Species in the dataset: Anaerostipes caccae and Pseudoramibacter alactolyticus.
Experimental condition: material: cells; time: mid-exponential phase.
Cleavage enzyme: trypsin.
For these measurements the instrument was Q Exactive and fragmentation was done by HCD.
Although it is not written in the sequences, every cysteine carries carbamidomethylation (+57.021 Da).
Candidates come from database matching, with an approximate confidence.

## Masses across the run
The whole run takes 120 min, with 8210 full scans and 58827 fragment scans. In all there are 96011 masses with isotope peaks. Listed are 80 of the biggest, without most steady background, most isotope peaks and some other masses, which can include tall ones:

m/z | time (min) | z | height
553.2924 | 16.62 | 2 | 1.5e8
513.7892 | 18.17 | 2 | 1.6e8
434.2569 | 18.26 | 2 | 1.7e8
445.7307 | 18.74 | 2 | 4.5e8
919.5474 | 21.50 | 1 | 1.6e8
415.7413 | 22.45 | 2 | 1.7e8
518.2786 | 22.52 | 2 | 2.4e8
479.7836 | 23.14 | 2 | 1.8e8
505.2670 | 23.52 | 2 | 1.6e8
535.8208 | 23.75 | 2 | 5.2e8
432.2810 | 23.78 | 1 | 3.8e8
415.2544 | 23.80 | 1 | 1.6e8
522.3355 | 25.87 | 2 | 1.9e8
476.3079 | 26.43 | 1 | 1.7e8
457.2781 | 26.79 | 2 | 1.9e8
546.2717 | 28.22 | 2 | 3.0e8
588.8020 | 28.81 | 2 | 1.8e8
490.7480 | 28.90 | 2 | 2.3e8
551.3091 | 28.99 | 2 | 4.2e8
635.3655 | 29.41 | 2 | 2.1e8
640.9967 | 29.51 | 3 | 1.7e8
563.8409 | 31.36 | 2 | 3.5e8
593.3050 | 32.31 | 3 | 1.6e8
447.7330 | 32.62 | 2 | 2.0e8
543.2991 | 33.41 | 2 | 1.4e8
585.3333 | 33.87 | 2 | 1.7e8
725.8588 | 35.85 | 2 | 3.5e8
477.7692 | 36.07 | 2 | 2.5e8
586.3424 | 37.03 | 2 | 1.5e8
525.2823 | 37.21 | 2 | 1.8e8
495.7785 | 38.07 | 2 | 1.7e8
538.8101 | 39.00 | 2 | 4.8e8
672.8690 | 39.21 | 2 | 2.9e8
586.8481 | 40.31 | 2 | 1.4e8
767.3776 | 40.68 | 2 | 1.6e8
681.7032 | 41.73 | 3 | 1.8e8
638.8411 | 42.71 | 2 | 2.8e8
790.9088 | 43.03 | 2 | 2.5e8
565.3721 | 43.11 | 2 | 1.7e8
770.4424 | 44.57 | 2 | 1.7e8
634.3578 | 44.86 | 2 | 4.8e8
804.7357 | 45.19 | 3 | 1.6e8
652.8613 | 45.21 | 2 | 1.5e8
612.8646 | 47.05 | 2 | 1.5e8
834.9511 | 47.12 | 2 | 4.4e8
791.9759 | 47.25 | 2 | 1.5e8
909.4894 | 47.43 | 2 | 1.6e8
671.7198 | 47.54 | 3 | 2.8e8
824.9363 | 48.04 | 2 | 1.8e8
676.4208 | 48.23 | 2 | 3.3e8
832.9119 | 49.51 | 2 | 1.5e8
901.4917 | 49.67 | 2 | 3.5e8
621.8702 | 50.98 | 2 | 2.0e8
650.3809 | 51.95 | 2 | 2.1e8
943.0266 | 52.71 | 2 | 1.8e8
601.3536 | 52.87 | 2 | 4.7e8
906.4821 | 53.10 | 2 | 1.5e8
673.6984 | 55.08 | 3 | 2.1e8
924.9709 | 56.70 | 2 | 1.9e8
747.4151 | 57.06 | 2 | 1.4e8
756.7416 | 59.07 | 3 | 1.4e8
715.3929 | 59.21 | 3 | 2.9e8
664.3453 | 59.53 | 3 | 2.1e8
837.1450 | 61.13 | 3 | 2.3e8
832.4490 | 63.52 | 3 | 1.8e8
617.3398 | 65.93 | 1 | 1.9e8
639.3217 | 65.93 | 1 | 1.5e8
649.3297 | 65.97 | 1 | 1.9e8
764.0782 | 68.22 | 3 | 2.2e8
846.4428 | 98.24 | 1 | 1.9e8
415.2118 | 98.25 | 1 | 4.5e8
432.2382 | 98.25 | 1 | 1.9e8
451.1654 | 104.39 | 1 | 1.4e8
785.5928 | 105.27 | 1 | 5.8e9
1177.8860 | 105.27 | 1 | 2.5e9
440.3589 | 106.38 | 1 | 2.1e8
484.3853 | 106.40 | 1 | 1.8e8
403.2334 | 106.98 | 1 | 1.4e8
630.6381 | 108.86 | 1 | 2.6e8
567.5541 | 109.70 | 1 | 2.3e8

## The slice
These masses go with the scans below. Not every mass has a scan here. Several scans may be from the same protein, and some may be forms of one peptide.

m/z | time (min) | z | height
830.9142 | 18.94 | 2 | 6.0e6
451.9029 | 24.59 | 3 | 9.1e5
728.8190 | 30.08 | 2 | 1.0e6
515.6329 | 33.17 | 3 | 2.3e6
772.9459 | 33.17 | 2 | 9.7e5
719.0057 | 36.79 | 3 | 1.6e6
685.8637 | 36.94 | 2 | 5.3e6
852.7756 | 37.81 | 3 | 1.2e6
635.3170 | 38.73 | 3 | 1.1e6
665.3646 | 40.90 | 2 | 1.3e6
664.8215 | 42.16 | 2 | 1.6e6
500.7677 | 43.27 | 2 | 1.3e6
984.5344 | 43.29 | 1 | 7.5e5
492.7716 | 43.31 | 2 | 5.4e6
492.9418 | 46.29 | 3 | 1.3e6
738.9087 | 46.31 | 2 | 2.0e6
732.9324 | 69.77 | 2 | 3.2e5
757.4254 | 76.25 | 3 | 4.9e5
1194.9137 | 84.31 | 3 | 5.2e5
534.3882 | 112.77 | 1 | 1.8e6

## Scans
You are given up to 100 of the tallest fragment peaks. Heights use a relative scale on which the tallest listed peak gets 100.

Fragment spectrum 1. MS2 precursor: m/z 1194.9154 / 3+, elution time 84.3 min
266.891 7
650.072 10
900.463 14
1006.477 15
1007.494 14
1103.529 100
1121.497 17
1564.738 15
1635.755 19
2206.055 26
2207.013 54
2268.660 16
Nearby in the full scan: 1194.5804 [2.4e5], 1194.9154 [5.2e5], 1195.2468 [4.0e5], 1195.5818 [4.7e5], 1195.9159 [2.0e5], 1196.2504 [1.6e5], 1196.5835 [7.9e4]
Candidate: FAIENPELTM[Oxidation]TLPPFQTACGIIDIMSHSFER selected as M+1
Match confidence: 50%
Lower-ranked matches: FAIENP[Oxidation]ELTMTLPPFQTACGIIDIMSHSFER selected as M+1, probability 5%; anything else, probability 45%
Protein: Alcohol dehydrogenase, iron-dependent (ANACAC_01604, B0MDG1, Anaerostipes caccae), if the peptide is right
Fragment assignments (best match): y8 1006.477 | y19(2+) 1103.529 | y9 1121.497 | y13 1564.738 | y14 1635.755 | y19 2206.055

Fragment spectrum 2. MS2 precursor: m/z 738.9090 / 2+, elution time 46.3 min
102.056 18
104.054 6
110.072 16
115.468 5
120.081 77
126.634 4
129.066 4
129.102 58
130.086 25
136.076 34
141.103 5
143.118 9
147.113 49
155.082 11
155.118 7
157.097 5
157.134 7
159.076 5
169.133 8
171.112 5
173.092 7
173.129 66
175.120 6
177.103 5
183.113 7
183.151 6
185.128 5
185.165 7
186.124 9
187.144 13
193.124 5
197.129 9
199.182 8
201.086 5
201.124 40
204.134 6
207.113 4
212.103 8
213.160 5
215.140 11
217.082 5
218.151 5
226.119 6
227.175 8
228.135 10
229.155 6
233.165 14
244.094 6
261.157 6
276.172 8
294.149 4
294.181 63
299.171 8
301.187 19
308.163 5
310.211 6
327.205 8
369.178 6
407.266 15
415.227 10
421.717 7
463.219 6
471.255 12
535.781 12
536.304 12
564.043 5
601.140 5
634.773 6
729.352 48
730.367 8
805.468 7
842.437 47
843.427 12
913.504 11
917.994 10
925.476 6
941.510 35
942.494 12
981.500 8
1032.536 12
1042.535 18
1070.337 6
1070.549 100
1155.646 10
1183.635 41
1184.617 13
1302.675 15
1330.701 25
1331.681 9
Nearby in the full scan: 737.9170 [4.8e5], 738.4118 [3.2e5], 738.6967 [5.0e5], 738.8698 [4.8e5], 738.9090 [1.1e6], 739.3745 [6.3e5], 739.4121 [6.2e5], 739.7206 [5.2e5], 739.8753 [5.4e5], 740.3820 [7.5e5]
Candidate: RLNTEDIVEIFK
Match confidence: 99%
Protein: Alcohol dehydrogenase, iron-dependent (ANACAC_01604, B0MDG1, Anaerostipes caccae)
Fragment assignments: imm(E) 102.056 | imm(F) 120.081 | y1-H2O 129.102 | y1-NH3 130.086 | y1 147.113 | internal IV-CO 185.165 | internal IV 213.160 | internal LN 228.135 | y2-H2O 276.172 | y2 294.181 | y3 407.266 | b7(2+) 421.717 | b8(2+) 471.255 | b9(2+) 535.781 | y4 536.304 | b6 729.352 | b7 842.437 | a8 913.504 | b8 941.510 | b9 1070.549 | b10 1183.635 | b11 1330.701

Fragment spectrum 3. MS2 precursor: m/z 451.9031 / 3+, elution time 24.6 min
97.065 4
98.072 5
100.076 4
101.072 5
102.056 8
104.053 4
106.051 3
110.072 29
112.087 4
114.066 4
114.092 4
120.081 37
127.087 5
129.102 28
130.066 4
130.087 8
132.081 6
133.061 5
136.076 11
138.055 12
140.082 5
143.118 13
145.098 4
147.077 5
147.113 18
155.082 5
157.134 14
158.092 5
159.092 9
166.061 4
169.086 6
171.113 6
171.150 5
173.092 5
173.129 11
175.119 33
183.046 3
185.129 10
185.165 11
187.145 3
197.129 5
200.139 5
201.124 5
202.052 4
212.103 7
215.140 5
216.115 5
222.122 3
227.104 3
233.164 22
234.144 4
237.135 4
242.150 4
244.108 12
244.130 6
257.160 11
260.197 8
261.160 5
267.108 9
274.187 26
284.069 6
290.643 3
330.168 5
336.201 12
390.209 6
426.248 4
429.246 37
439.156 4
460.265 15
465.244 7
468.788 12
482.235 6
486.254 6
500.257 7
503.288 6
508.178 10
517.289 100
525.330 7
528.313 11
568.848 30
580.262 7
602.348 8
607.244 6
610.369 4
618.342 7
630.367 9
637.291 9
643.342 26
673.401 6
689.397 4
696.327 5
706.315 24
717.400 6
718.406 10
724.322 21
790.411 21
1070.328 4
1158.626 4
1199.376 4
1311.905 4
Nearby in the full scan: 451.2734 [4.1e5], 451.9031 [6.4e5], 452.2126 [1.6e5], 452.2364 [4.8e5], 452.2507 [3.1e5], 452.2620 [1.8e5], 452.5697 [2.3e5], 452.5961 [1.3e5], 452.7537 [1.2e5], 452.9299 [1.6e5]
Candidate: VVHEDGSIGWVR
Match confidence: 99%
Protein: Alcohol dehydrogenase, iron-dependent (ANACAC_01604, B0MDG1, Anaerostipes caccae)
Fragment assignments: imm(E) 102.056 | imm(H) 110.072 | imm(R-NH3) 112.087 | y1-NH3 158.092 | imm(W) 159.092 | a2 171.150 | y1 175.119 | y3-NH3(2+) 222.122 | y2-NH3 257.160 | y2 274.187 | b5(2+) 290.643 | b3 336.201 | internal HEDG 439.156 | y3 460.265 | b4 465.244 | y4-NH3 500.257 | y4 517.289 | b5 580.262 | y5 630.367 | b6 637.291 | a7 696.327 | b7-H2O 706.315 | y6 717.400 | b7 724.322
Probable co-eluting peptide: IFDVPNAK/2 at m/z 452.25, with y1 147.113 | b2 261.160 | y4 429.246 | y5 528.313 | y6 643.342 | y7 790.411

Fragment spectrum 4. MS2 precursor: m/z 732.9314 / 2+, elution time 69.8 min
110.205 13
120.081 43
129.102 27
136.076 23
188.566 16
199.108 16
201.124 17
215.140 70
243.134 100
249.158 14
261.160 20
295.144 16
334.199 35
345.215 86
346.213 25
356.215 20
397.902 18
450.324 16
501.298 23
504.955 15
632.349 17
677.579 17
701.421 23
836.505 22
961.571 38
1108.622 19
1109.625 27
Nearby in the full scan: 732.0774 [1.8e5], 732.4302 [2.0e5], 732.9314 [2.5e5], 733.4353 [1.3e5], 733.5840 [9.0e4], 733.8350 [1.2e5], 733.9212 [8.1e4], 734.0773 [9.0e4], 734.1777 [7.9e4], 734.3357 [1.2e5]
Candidate: LELFFLSLGVPTK selected as M+1
Match confidence: 99%
Protein: Alcohol dehydrogenase, iron-dependent (ANACAC_01604, B0MDG1, Anaerostipes caccae)
Fragment assignments: imm(F) 120.081 | y1-H2O 129.102 | internal PT 199.108 | internal LS 201.124 | a2 215.140 | b2 243.134 | internal LF 261.160 | internal FF 295.144 | y3 345.215 | b3 356.215 | y5 501.298 | b5-H2O 632.349 | y7 701.421 | y9 961.571 | y10 1108.622 | y10 13C 1109.625

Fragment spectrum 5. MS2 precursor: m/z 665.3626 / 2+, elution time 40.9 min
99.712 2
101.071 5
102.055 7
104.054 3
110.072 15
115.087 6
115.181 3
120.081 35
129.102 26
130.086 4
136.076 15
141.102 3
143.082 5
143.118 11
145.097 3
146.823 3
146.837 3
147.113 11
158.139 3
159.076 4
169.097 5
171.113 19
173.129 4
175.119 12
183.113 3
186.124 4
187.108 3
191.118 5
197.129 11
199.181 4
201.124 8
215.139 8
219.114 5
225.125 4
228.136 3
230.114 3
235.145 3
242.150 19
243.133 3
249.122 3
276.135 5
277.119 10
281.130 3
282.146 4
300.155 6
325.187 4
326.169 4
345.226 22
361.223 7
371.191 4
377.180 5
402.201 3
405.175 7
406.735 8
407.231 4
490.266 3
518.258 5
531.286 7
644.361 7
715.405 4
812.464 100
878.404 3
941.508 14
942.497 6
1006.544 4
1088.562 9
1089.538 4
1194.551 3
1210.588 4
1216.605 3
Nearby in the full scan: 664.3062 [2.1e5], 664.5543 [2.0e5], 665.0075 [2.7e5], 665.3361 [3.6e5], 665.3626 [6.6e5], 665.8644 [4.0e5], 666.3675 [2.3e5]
Candidate: LGAFEPALADGIR
Match confidence: 99%
Protein: Oxidoreductase, FAD/FMN-binding protein (ANACAC_01129, B0MC38, Anaerostipes caccae)
Fragment assignments: imm(E) 102.055 | imm(F) 120.081 | internal PA-CO 141.102 | a2 143.118 | internal PA 169.097 | b2 171.113 | y1 175.119 | internal AF-CO 191.118 | internal AF 219.114 | b3 242.150 | internal FE-CO 249.122 | internal GAF 276.135 | internal FE 277.119 | internal LAD 300.155 | y3 345.226 | internal ALAD 371.191 | internal GAFE 405.175 | y8(2+) 406.735 | a5 490.266 | b5 518.258 | y5 531.286 | y6 644.361 | y7 715.405 | y8 812.464 | y9 941.508 | y10 1088.562

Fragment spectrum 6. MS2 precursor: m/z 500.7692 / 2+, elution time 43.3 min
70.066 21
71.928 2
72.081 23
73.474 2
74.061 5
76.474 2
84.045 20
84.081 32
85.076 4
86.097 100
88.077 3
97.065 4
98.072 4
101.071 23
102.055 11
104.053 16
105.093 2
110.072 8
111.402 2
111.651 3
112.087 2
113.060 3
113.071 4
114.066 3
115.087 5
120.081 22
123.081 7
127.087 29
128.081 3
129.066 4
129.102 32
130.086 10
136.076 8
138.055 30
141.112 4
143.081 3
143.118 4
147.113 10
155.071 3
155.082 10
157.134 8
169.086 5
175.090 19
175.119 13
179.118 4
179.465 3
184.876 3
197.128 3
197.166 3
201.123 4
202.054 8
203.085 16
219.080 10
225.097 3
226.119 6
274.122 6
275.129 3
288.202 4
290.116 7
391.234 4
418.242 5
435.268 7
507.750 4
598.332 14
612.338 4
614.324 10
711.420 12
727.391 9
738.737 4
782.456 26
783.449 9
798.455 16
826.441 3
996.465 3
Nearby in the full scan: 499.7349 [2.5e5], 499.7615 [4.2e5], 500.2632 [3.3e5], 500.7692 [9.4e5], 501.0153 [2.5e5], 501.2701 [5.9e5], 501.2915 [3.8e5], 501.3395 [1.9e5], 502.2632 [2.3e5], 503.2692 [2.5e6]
Candidate: AM[Oxidation]ALYFIR
Match confidence: 99%
Protein: Cytidylate kinase (cmk, B0MJ42, Anaerostipes caccae)
Fragment assignments: imm(L/I) 86.097 | imm(M) 104.053 | imm(R-NH3) 112.087 | imm(F) 120.081 | imm(Y) 136.076 | b2-CH4SO 155.082 | y1 175.119 | b2 219.080 | b3-CH4SO 226.119 | y2 288.202 | b3 290.116 | y3-NH3 418.242 | y3 435.268 | y4 598.332 | y5 711.420 | y6 782.456

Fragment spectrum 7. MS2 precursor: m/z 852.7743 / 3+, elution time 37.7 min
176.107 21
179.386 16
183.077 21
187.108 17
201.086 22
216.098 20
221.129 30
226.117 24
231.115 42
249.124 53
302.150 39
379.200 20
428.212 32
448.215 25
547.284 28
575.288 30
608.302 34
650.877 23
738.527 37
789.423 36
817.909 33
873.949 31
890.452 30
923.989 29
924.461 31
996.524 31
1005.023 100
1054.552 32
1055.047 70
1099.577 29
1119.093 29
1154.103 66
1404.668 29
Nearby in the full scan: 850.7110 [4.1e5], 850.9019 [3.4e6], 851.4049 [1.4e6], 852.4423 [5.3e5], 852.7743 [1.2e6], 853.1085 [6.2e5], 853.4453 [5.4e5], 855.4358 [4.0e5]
Candidate: none found

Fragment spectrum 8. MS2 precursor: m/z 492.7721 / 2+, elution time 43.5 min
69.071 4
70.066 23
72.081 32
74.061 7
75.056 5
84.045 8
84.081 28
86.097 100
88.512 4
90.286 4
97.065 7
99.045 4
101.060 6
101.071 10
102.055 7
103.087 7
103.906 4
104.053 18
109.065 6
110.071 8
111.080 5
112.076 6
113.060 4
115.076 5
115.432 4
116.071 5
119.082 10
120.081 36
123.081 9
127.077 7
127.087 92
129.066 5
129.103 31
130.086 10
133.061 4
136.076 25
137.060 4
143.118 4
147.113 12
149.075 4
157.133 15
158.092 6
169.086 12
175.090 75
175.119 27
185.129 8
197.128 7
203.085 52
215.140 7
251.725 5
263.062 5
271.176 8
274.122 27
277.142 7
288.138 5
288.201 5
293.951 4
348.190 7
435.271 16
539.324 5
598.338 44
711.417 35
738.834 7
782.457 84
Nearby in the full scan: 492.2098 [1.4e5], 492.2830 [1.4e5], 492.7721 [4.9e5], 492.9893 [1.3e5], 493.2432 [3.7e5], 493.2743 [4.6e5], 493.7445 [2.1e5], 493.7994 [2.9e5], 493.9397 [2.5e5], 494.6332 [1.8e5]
Against scan 6, this peptide measures about 15.99 Da lighter. Shared peaks include scan 6's y1, y2, y3, y4, y5 and y6. Moved by the same mass: that scan's b2 to 203.085, b3 to 274.122.
Candidate: AMALYFIR
Match confidence: 99%
Protein: Cytidylate kinase (cmk, B0MJ42, Anaerostipes caccae)
Fragment assignments: imm(L/I) 86.097 | imm(M) 104.053 | imm(F) 120.081 | imm(Y) 136.076 | internal AL-CO 157.133 | y1-NH3 158.092 | a2 175.090 | y1 175.119 | internal AL 185.129 | b2 203.085 | y2-NH3 271.176 | b3 274.122 | y2 288.201 | internal ALY 348.190 | y3 435.271 | y4 598.338 | y5 711.417 | y6 782.457

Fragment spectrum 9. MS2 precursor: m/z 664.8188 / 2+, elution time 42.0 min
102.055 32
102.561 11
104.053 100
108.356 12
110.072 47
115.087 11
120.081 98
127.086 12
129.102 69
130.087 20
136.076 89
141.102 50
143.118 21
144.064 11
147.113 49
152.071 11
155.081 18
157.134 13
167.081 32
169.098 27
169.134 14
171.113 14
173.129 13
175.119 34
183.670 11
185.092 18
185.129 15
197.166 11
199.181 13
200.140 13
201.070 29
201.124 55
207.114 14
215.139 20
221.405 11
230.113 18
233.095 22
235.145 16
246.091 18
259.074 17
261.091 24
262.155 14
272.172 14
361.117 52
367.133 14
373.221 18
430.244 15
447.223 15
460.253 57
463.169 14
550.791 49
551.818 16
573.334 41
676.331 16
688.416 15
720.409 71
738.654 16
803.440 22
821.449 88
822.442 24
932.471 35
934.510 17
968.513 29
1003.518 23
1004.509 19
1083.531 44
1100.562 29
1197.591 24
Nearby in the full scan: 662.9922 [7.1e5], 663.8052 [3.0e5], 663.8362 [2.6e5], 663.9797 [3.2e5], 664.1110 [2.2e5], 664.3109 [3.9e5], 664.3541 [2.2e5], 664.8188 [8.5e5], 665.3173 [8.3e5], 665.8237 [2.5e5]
Candidate: MNDFTFLSPTR
Match confidence: 99%
Protein: Alcohol dehydrogenase, iron-dependent (ANACAC_01604, B0MDG1, Anaerostipes caccae)
Fragment assignments: imm(M) 104.053 | imm(F) 120.081 | y1 175.119 | b2 246.091 | b3 361.117 | y3 373.221 | y4 460.253 | y5 573.334 | y6 720.409 | y7-H2O 803.440 | y7 821.449 | y8 968.513 | y10 1197.591

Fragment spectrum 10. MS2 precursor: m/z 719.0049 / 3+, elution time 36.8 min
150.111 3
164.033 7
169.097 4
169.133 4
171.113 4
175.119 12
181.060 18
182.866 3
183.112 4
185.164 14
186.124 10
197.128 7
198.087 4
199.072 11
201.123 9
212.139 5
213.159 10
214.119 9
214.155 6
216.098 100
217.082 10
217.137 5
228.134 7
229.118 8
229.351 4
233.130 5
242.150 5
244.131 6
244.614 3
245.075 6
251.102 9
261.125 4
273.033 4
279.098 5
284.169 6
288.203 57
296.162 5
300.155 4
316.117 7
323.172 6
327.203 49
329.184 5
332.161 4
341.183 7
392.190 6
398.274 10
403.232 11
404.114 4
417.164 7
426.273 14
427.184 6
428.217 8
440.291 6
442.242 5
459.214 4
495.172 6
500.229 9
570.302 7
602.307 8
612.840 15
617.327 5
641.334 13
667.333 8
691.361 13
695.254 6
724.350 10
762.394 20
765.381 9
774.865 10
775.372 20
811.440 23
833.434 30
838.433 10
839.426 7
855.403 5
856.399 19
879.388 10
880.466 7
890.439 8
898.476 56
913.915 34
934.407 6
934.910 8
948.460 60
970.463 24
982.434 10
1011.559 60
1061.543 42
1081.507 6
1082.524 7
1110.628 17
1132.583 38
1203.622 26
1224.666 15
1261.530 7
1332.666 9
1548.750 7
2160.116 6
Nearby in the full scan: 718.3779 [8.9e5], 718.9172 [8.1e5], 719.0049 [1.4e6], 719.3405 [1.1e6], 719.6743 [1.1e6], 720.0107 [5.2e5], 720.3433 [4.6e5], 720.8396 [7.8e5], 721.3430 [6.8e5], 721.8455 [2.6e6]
Candidate: SQIDYTDEAAIDAACKDIR
Match confidence: 99%
Protein: Cytidylate kinase (cmk, B0MJ42, Anaerostipes caccae)
Fragment assignments: y1 175.119 | b2-H2O 198.087 | b2-NH3 199.072 | internal ID-CO 201.123 | internal QI-CO 214.155 | b2 216.098 | internal TD 217.082 | internal ID 229.118 | internal QI 242.150 | internal KD 244.131 | internal DY-CO 251.102 | internal DY 279.098 | y2 288.203 | internal AID 300.155 | internal DEA 316.117 | b3 329.184 | y3 403.232 | internal TDEA 417.164 | b4-NH3 427.184 | internal DYTD 495.172 | y11(2+) 602.307 | y5 691.361 | y13(2+) 724.350 | y6 762.394 | y14(2+) 774.865 | y7 833.434 | y15(2+) 856.399 | y16(2+) 913.915 | b17(2+) 934.407 | b17(2+) 13C 934.910 | y8 948.460 | y17(2+) 970.463 | b18-NH3(2+) 982.434 | y9 1061.543 | y10 1132.583 | y11 1203.622 | y12 1332.666 | y14 1548.750
Probable co-eluting peptide: VLNVLSGIAQSAHK/2 at m/z 718.92, with b2 213.159 | b3 327.203 | b4 426.273 | y4 442.242 | y5 570.302 | y6 641.334 | y8 811.440 | y9 898.476 | y10 1011.559 | y11 1110.628 | y12 1224.666

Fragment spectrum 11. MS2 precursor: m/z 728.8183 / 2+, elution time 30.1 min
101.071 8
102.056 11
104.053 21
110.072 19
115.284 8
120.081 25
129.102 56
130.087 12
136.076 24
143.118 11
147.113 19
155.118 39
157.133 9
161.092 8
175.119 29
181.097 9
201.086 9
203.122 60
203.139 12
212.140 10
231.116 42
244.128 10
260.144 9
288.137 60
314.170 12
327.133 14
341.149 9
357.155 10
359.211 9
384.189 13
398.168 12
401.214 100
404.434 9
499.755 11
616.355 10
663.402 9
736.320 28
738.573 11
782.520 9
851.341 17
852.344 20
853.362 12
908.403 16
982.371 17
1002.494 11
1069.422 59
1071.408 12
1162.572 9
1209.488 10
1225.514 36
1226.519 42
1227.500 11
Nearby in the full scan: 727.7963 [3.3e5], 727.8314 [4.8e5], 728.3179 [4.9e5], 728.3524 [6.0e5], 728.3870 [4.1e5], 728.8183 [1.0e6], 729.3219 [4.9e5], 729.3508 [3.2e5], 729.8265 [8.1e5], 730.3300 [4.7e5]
Candidate: VMGVSMDYGDPER selected as M+1
Match confidence: 99%
Protein: Alcohol dehydrogenase, iron-dependent (ANACAC_01604, B0MDG1, Anaerostipes caccae)
Fragment assignments: imm(E) 102.056 | imm(M) 104.053 | imm(Y) 136.076 | y1 175.119 | a2 203.122 | b2 231.116 | internal GVS 244.128 | a3 260.144 | b3 288.137 | y3-NH3 384.189 | y3 401.214 | y6 736.320 | y9 1069.422 | y11 1225.514 | y11 13C 1226.519

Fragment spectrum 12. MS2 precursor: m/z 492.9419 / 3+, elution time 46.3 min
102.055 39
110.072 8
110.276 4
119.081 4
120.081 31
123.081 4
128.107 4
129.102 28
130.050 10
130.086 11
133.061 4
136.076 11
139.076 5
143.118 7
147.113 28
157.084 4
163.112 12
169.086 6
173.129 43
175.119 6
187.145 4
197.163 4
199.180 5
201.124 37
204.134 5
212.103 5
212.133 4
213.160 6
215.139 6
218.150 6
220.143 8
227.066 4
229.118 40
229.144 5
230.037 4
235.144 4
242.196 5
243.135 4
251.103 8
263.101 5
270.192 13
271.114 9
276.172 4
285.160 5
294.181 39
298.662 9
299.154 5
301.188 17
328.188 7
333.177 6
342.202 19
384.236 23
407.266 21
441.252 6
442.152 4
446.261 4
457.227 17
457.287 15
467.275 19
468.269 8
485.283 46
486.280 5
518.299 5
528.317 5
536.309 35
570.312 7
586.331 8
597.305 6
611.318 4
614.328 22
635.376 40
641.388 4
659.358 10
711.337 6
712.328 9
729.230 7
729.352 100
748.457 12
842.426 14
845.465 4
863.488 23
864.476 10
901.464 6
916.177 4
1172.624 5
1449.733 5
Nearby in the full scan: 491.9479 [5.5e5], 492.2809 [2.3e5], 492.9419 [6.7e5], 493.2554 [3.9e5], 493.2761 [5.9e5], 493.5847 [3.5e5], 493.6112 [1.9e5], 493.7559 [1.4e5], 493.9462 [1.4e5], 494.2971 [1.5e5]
Same neutral mass as scan 2, at another charge and at about the same time. Shared peaks include scan 2's b6, y1, y2, y3 and y4.
Candidate: RLNTEDIVEIFK
Match confidence: 99%
Protein: Alcohol dehydrogenase, iron-dependent (ANACAC_01604, B0MDG1, Anaerostipes caccae)
Fragment assignments: imm(E) 102.055 | imm(F) 120.081 | y1-H2O 129.102 | y1-NH3 130.086 | y1 147.113 | internal DI-CO 201.124 | y3(2+) 204.134 | internal IV 213.160 | internal EI-CO 215.139 | internal DI 229.118 | a2 242.196 | internal EI 243.135 | b2 270.192 | y2-H2O 276.172 | y2 294.181 | b5-H2O(2+) 298.662 | b5-NH3(2+) 299.154 | internal DIV 328.188 | internal IVE 342.202 | b3 384.236 | y3 407.266 | internal EDIV 457.227 | a4 457.287 | b4-H2O 467.275 | b4 485.283 | y4-H2O 518.299 | y4 536.309 | a5 586.331 | b5-NH3 597.305 | b5 614.328 | y5 635.376 | b6-H2O 711.337 | b6-NH3 712.328 | b6 729.352 | y6 748.457 | y7 863.488

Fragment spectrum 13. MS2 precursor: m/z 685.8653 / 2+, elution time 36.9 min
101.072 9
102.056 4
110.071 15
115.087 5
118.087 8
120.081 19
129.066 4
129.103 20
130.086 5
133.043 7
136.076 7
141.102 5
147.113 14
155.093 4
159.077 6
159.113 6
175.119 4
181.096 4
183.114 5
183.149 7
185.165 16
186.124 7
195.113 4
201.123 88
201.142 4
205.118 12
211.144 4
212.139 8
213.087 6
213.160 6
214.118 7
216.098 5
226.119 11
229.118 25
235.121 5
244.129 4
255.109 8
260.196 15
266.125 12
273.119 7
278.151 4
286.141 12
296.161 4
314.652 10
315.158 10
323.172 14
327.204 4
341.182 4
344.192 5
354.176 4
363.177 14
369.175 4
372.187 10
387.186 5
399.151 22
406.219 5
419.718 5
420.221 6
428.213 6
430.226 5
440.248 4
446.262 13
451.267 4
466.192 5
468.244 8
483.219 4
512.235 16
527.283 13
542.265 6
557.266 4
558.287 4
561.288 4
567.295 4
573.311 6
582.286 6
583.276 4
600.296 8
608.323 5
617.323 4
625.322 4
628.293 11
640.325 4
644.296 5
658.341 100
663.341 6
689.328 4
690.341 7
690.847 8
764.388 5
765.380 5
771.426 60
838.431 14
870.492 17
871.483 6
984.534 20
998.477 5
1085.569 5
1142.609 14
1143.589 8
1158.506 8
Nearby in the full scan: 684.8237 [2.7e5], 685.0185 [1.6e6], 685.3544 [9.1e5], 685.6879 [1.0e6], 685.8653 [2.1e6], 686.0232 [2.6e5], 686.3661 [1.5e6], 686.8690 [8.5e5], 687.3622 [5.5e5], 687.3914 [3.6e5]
Candidate: DIGTNVLPDADLK
Match confidence: 99%
Protein: Cytidylate kinase (cmk, B0MJ42, Anaerostipes caccae)
Fragment assignments: y1-H2O 129.103 | y1-NH3 130.086 | y1 147.113 | internal GT 159.077 | internal LP-CO 183.149 | internal VL-CO 185.165 | internal NV-CO 186.124 | a2 201.123 | internal LP 211.144 | internal PD 213.087 | internal VL 213.160 | internal NV 214.118 | internal TN 216.098 | b2 229.118 | internal GTN-H2O 255.109 | y2 260.196 | internal GTN 273.119 | b3 286.141 | internal NVL 327.204 | b4-H2O 369.175 | internal GTNV 372.187 | b4 387.186 | internal PDAD 399.151 | y4 446.262 | b5-H2O 483.219 | internal PDADL 512.235 | y5 561.288 | b6-H2O 582.286 | b6-NH3 583.276 | b6 600.296 | y6-H2O 640.325 | y6 658.341 | y7 771.426 | y8 870.492 | y9 984.534 | y10 1085.569 | y11 1142.609

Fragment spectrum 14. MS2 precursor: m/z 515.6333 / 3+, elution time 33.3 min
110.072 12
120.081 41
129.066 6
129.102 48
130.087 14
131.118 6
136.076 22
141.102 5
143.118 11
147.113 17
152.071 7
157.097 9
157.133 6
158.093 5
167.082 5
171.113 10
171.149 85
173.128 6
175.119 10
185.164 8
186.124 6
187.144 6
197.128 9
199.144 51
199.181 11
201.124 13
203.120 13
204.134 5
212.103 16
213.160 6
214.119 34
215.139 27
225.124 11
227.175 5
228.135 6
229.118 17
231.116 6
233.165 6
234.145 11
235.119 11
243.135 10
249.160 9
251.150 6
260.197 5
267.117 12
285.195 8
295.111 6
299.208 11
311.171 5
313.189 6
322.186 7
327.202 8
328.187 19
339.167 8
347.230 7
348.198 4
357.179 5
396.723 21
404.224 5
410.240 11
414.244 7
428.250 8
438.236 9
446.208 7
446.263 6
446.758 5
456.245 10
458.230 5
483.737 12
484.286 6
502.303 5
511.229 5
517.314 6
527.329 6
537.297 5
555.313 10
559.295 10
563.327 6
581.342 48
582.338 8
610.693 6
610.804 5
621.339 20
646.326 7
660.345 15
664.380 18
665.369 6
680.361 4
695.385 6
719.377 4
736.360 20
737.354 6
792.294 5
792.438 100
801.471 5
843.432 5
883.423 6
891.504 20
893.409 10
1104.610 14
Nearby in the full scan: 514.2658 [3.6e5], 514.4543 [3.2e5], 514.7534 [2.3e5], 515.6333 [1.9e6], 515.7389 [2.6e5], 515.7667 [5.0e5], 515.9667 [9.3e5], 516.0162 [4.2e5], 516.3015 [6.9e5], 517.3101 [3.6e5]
Candidate: VVELGGVVPNPHLSK
Match confidence: 99%
Protein: Alcohol dehydrogenase, iron-dependent (ANACAC_01604, B0MDG1, Anaerostipes caccae)
Fragment assignments: imm(H) 110.072 | y1-H2O 129.102 | y1-NH3 130.087 | y1 147.113 | a2 171.149 | b2 199.144 | internal GGV 214.119 | internal LGG 228.135 | y2 234.145 | internal VPN 311.171 | internal GGVV 313.189 | internal LGGV 327.202 | b3 328.187 | y3 347.230 | y6(2+) 348.198 | internal ELGG 357.179 | y7(2+) 396.723 | internal VVPN 410.240 | y4 484.286 | b6 555.313 | internal PNPHL 559.295 | y5-H2O 563.327 | y5 581.342 | y13-NH3(2+) 665.369 | y6 695.385 | y7 792.438 | y8 891.504 | y11 1104.610

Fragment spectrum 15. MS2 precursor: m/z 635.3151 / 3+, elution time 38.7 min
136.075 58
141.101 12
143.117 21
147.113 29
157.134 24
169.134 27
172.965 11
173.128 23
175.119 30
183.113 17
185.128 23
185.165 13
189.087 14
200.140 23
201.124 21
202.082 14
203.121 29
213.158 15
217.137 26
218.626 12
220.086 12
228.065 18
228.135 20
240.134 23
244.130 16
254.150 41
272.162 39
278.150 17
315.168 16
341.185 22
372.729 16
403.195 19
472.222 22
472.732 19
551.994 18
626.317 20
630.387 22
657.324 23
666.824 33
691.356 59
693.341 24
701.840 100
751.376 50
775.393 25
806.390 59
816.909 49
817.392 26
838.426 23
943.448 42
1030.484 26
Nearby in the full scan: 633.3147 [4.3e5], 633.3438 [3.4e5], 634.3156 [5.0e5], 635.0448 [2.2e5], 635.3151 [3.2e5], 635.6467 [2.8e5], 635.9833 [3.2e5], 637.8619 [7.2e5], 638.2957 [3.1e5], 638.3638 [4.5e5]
Candidate: ASIMVASTLSHN[Deamidated]GLTGMGR
Match confidence: 90%
Protein: Alcohol dehydrogenase, iron-dependent (ANACAC_01604, B0MDG1, Anaerostipes caccae)
Fragment assignments: internal SI-CO 173.128 | y1 175.119 | internal SI-H2O 183.113 | internal ST 189.087 | internal SI 201.124 | b3-H2O 254.150 | b3 272.162 | b4 403.195 | y9(2+) 472.222 | y13-H2O(2+) 657.324 | y7 691.356 | y14-NH3(2+) 693.341 | y14(2+) 701.840 | y15(2+) 751.376 | y8 806.390 | y16(2+) 816.909 | y9 943.448 | y10 1030.484

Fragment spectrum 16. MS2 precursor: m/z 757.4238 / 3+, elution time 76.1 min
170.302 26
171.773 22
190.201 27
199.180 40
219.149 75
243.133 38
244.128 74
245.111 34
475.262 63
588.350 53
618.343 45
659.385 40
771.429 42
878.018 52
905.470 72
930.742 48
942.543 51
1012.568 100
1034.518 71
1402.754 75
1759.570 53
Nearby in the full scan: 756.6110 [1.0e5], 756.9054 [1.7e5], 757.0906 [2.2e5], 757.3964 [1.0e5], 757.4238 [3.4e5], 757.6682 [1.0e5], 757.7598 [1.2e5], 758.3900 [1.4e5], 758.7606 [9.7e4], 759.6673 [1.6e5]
Candidate: FVTLLVGHPWFEIAALAASAR selected as M+1
Match confidence: 90%
Protein: Aspartate-semialdehyde dehydrogenase (asd, E6MK27, Pseudoramibacter alactolyticus)
Fragment assignments: a2 219.149 | y5 475.262 | y6 588.350 | y7 659.385 | b19(2+) 1012.568 | y13 1402.754

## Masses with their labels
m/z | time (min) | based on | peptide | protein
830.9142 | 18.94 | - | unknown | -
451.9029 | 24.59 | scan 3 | VVHEDGSIGWVR | Alcohol dehydrogenase, iron-dependent (B0MDG1)
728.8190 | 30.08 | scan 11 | VMGVSMDYGDPER selected as M+1 | Alcohol dehydrogenase, iron-dependent (B0MDG1)
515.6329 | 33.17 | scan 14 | VVELGGVVPNPHLSK | Alcohol dehydrogenase, iron-dependent (B0MDG1)
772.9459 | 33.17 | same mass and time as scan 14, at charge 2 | VVELGGVVPNPHLSK | Alcohol dehydrogenase, iron-dependent (B0MDG1)
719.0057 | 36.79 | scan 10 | SQIDYTDEAAIDAACKDIR | cmk
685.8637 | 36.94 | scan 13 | DIGTNVLPDADLK | cmk
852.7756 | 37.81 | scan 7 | unknown | -
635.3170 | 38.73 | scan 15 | ASIMVASTLSHN[Deamidated]GLTGMGR | Alcohol dehydrogenase, iron-dependent (B0MDG1)
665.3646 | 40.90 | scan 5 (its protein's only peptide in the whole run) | LGAFEPALADGIR | Oxidoreductase, FAD/FMN-binding protein (B0MC38) (rests on one peptide)
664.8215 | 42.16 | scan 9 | MNDFTFLSPTR | Alcohol dehydrogenase, iron-dependent (B0MDG1)
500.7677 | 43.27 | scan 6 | AM[Oxidation]ALYFIR | cmk
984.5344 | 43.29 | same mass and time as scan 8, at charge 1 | AMALYFIR | cmk
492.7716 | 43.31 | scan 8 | AMALYFIR | cmk
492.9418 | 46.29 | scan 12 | RLNTEDIVEIFK | Alcohol dehydrogenase, iron-dependent (B0MDG1)
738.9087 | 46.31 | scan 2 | RLNTEDIVEIFK | Alcohol dehydrogenase, iron-dependent (B0MDG1)
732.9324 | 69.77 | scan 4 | LELFFLSLGVPTK selected as M+1 | Alcohol dehydrogenase, iron-dependent (B0MDG1)
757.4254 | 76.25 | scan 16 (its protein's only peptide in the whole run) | FVTLLVGHPWFEIAALAASAR selected as M+1 | asd (rests on one peptide)
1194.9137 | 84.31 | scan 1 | FAIENPELTM[Oxidation]TLPPFQTACGIIDIMSHSFER selected as M+1 (uncertain) | Alcohol dehydrogenase, iron-dependent (B0MDG1), if the peptide is right
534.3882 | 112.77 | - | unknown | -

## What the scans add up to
- Scans 2, 3, 4, 9, 11, 12, 14 and 15: 7 peptides of Alcohol dehydrogenase, iron-dependent (ANACAC_01604, B0MDG1, Anaerostipes caccae). These scans cover residues 1-11, 63-77, 249-267, 319-331, 340-352 and 376-399 of its 402 residues. Scan 1 may belong here too.
- Scans 6, 8, 10 and 13: 3 peptides of Cytidylate kinase (cmk, B0MJ42, Anaerostipes caccae). These scans cover residues 38-64 and 128-140 of its 220 residues.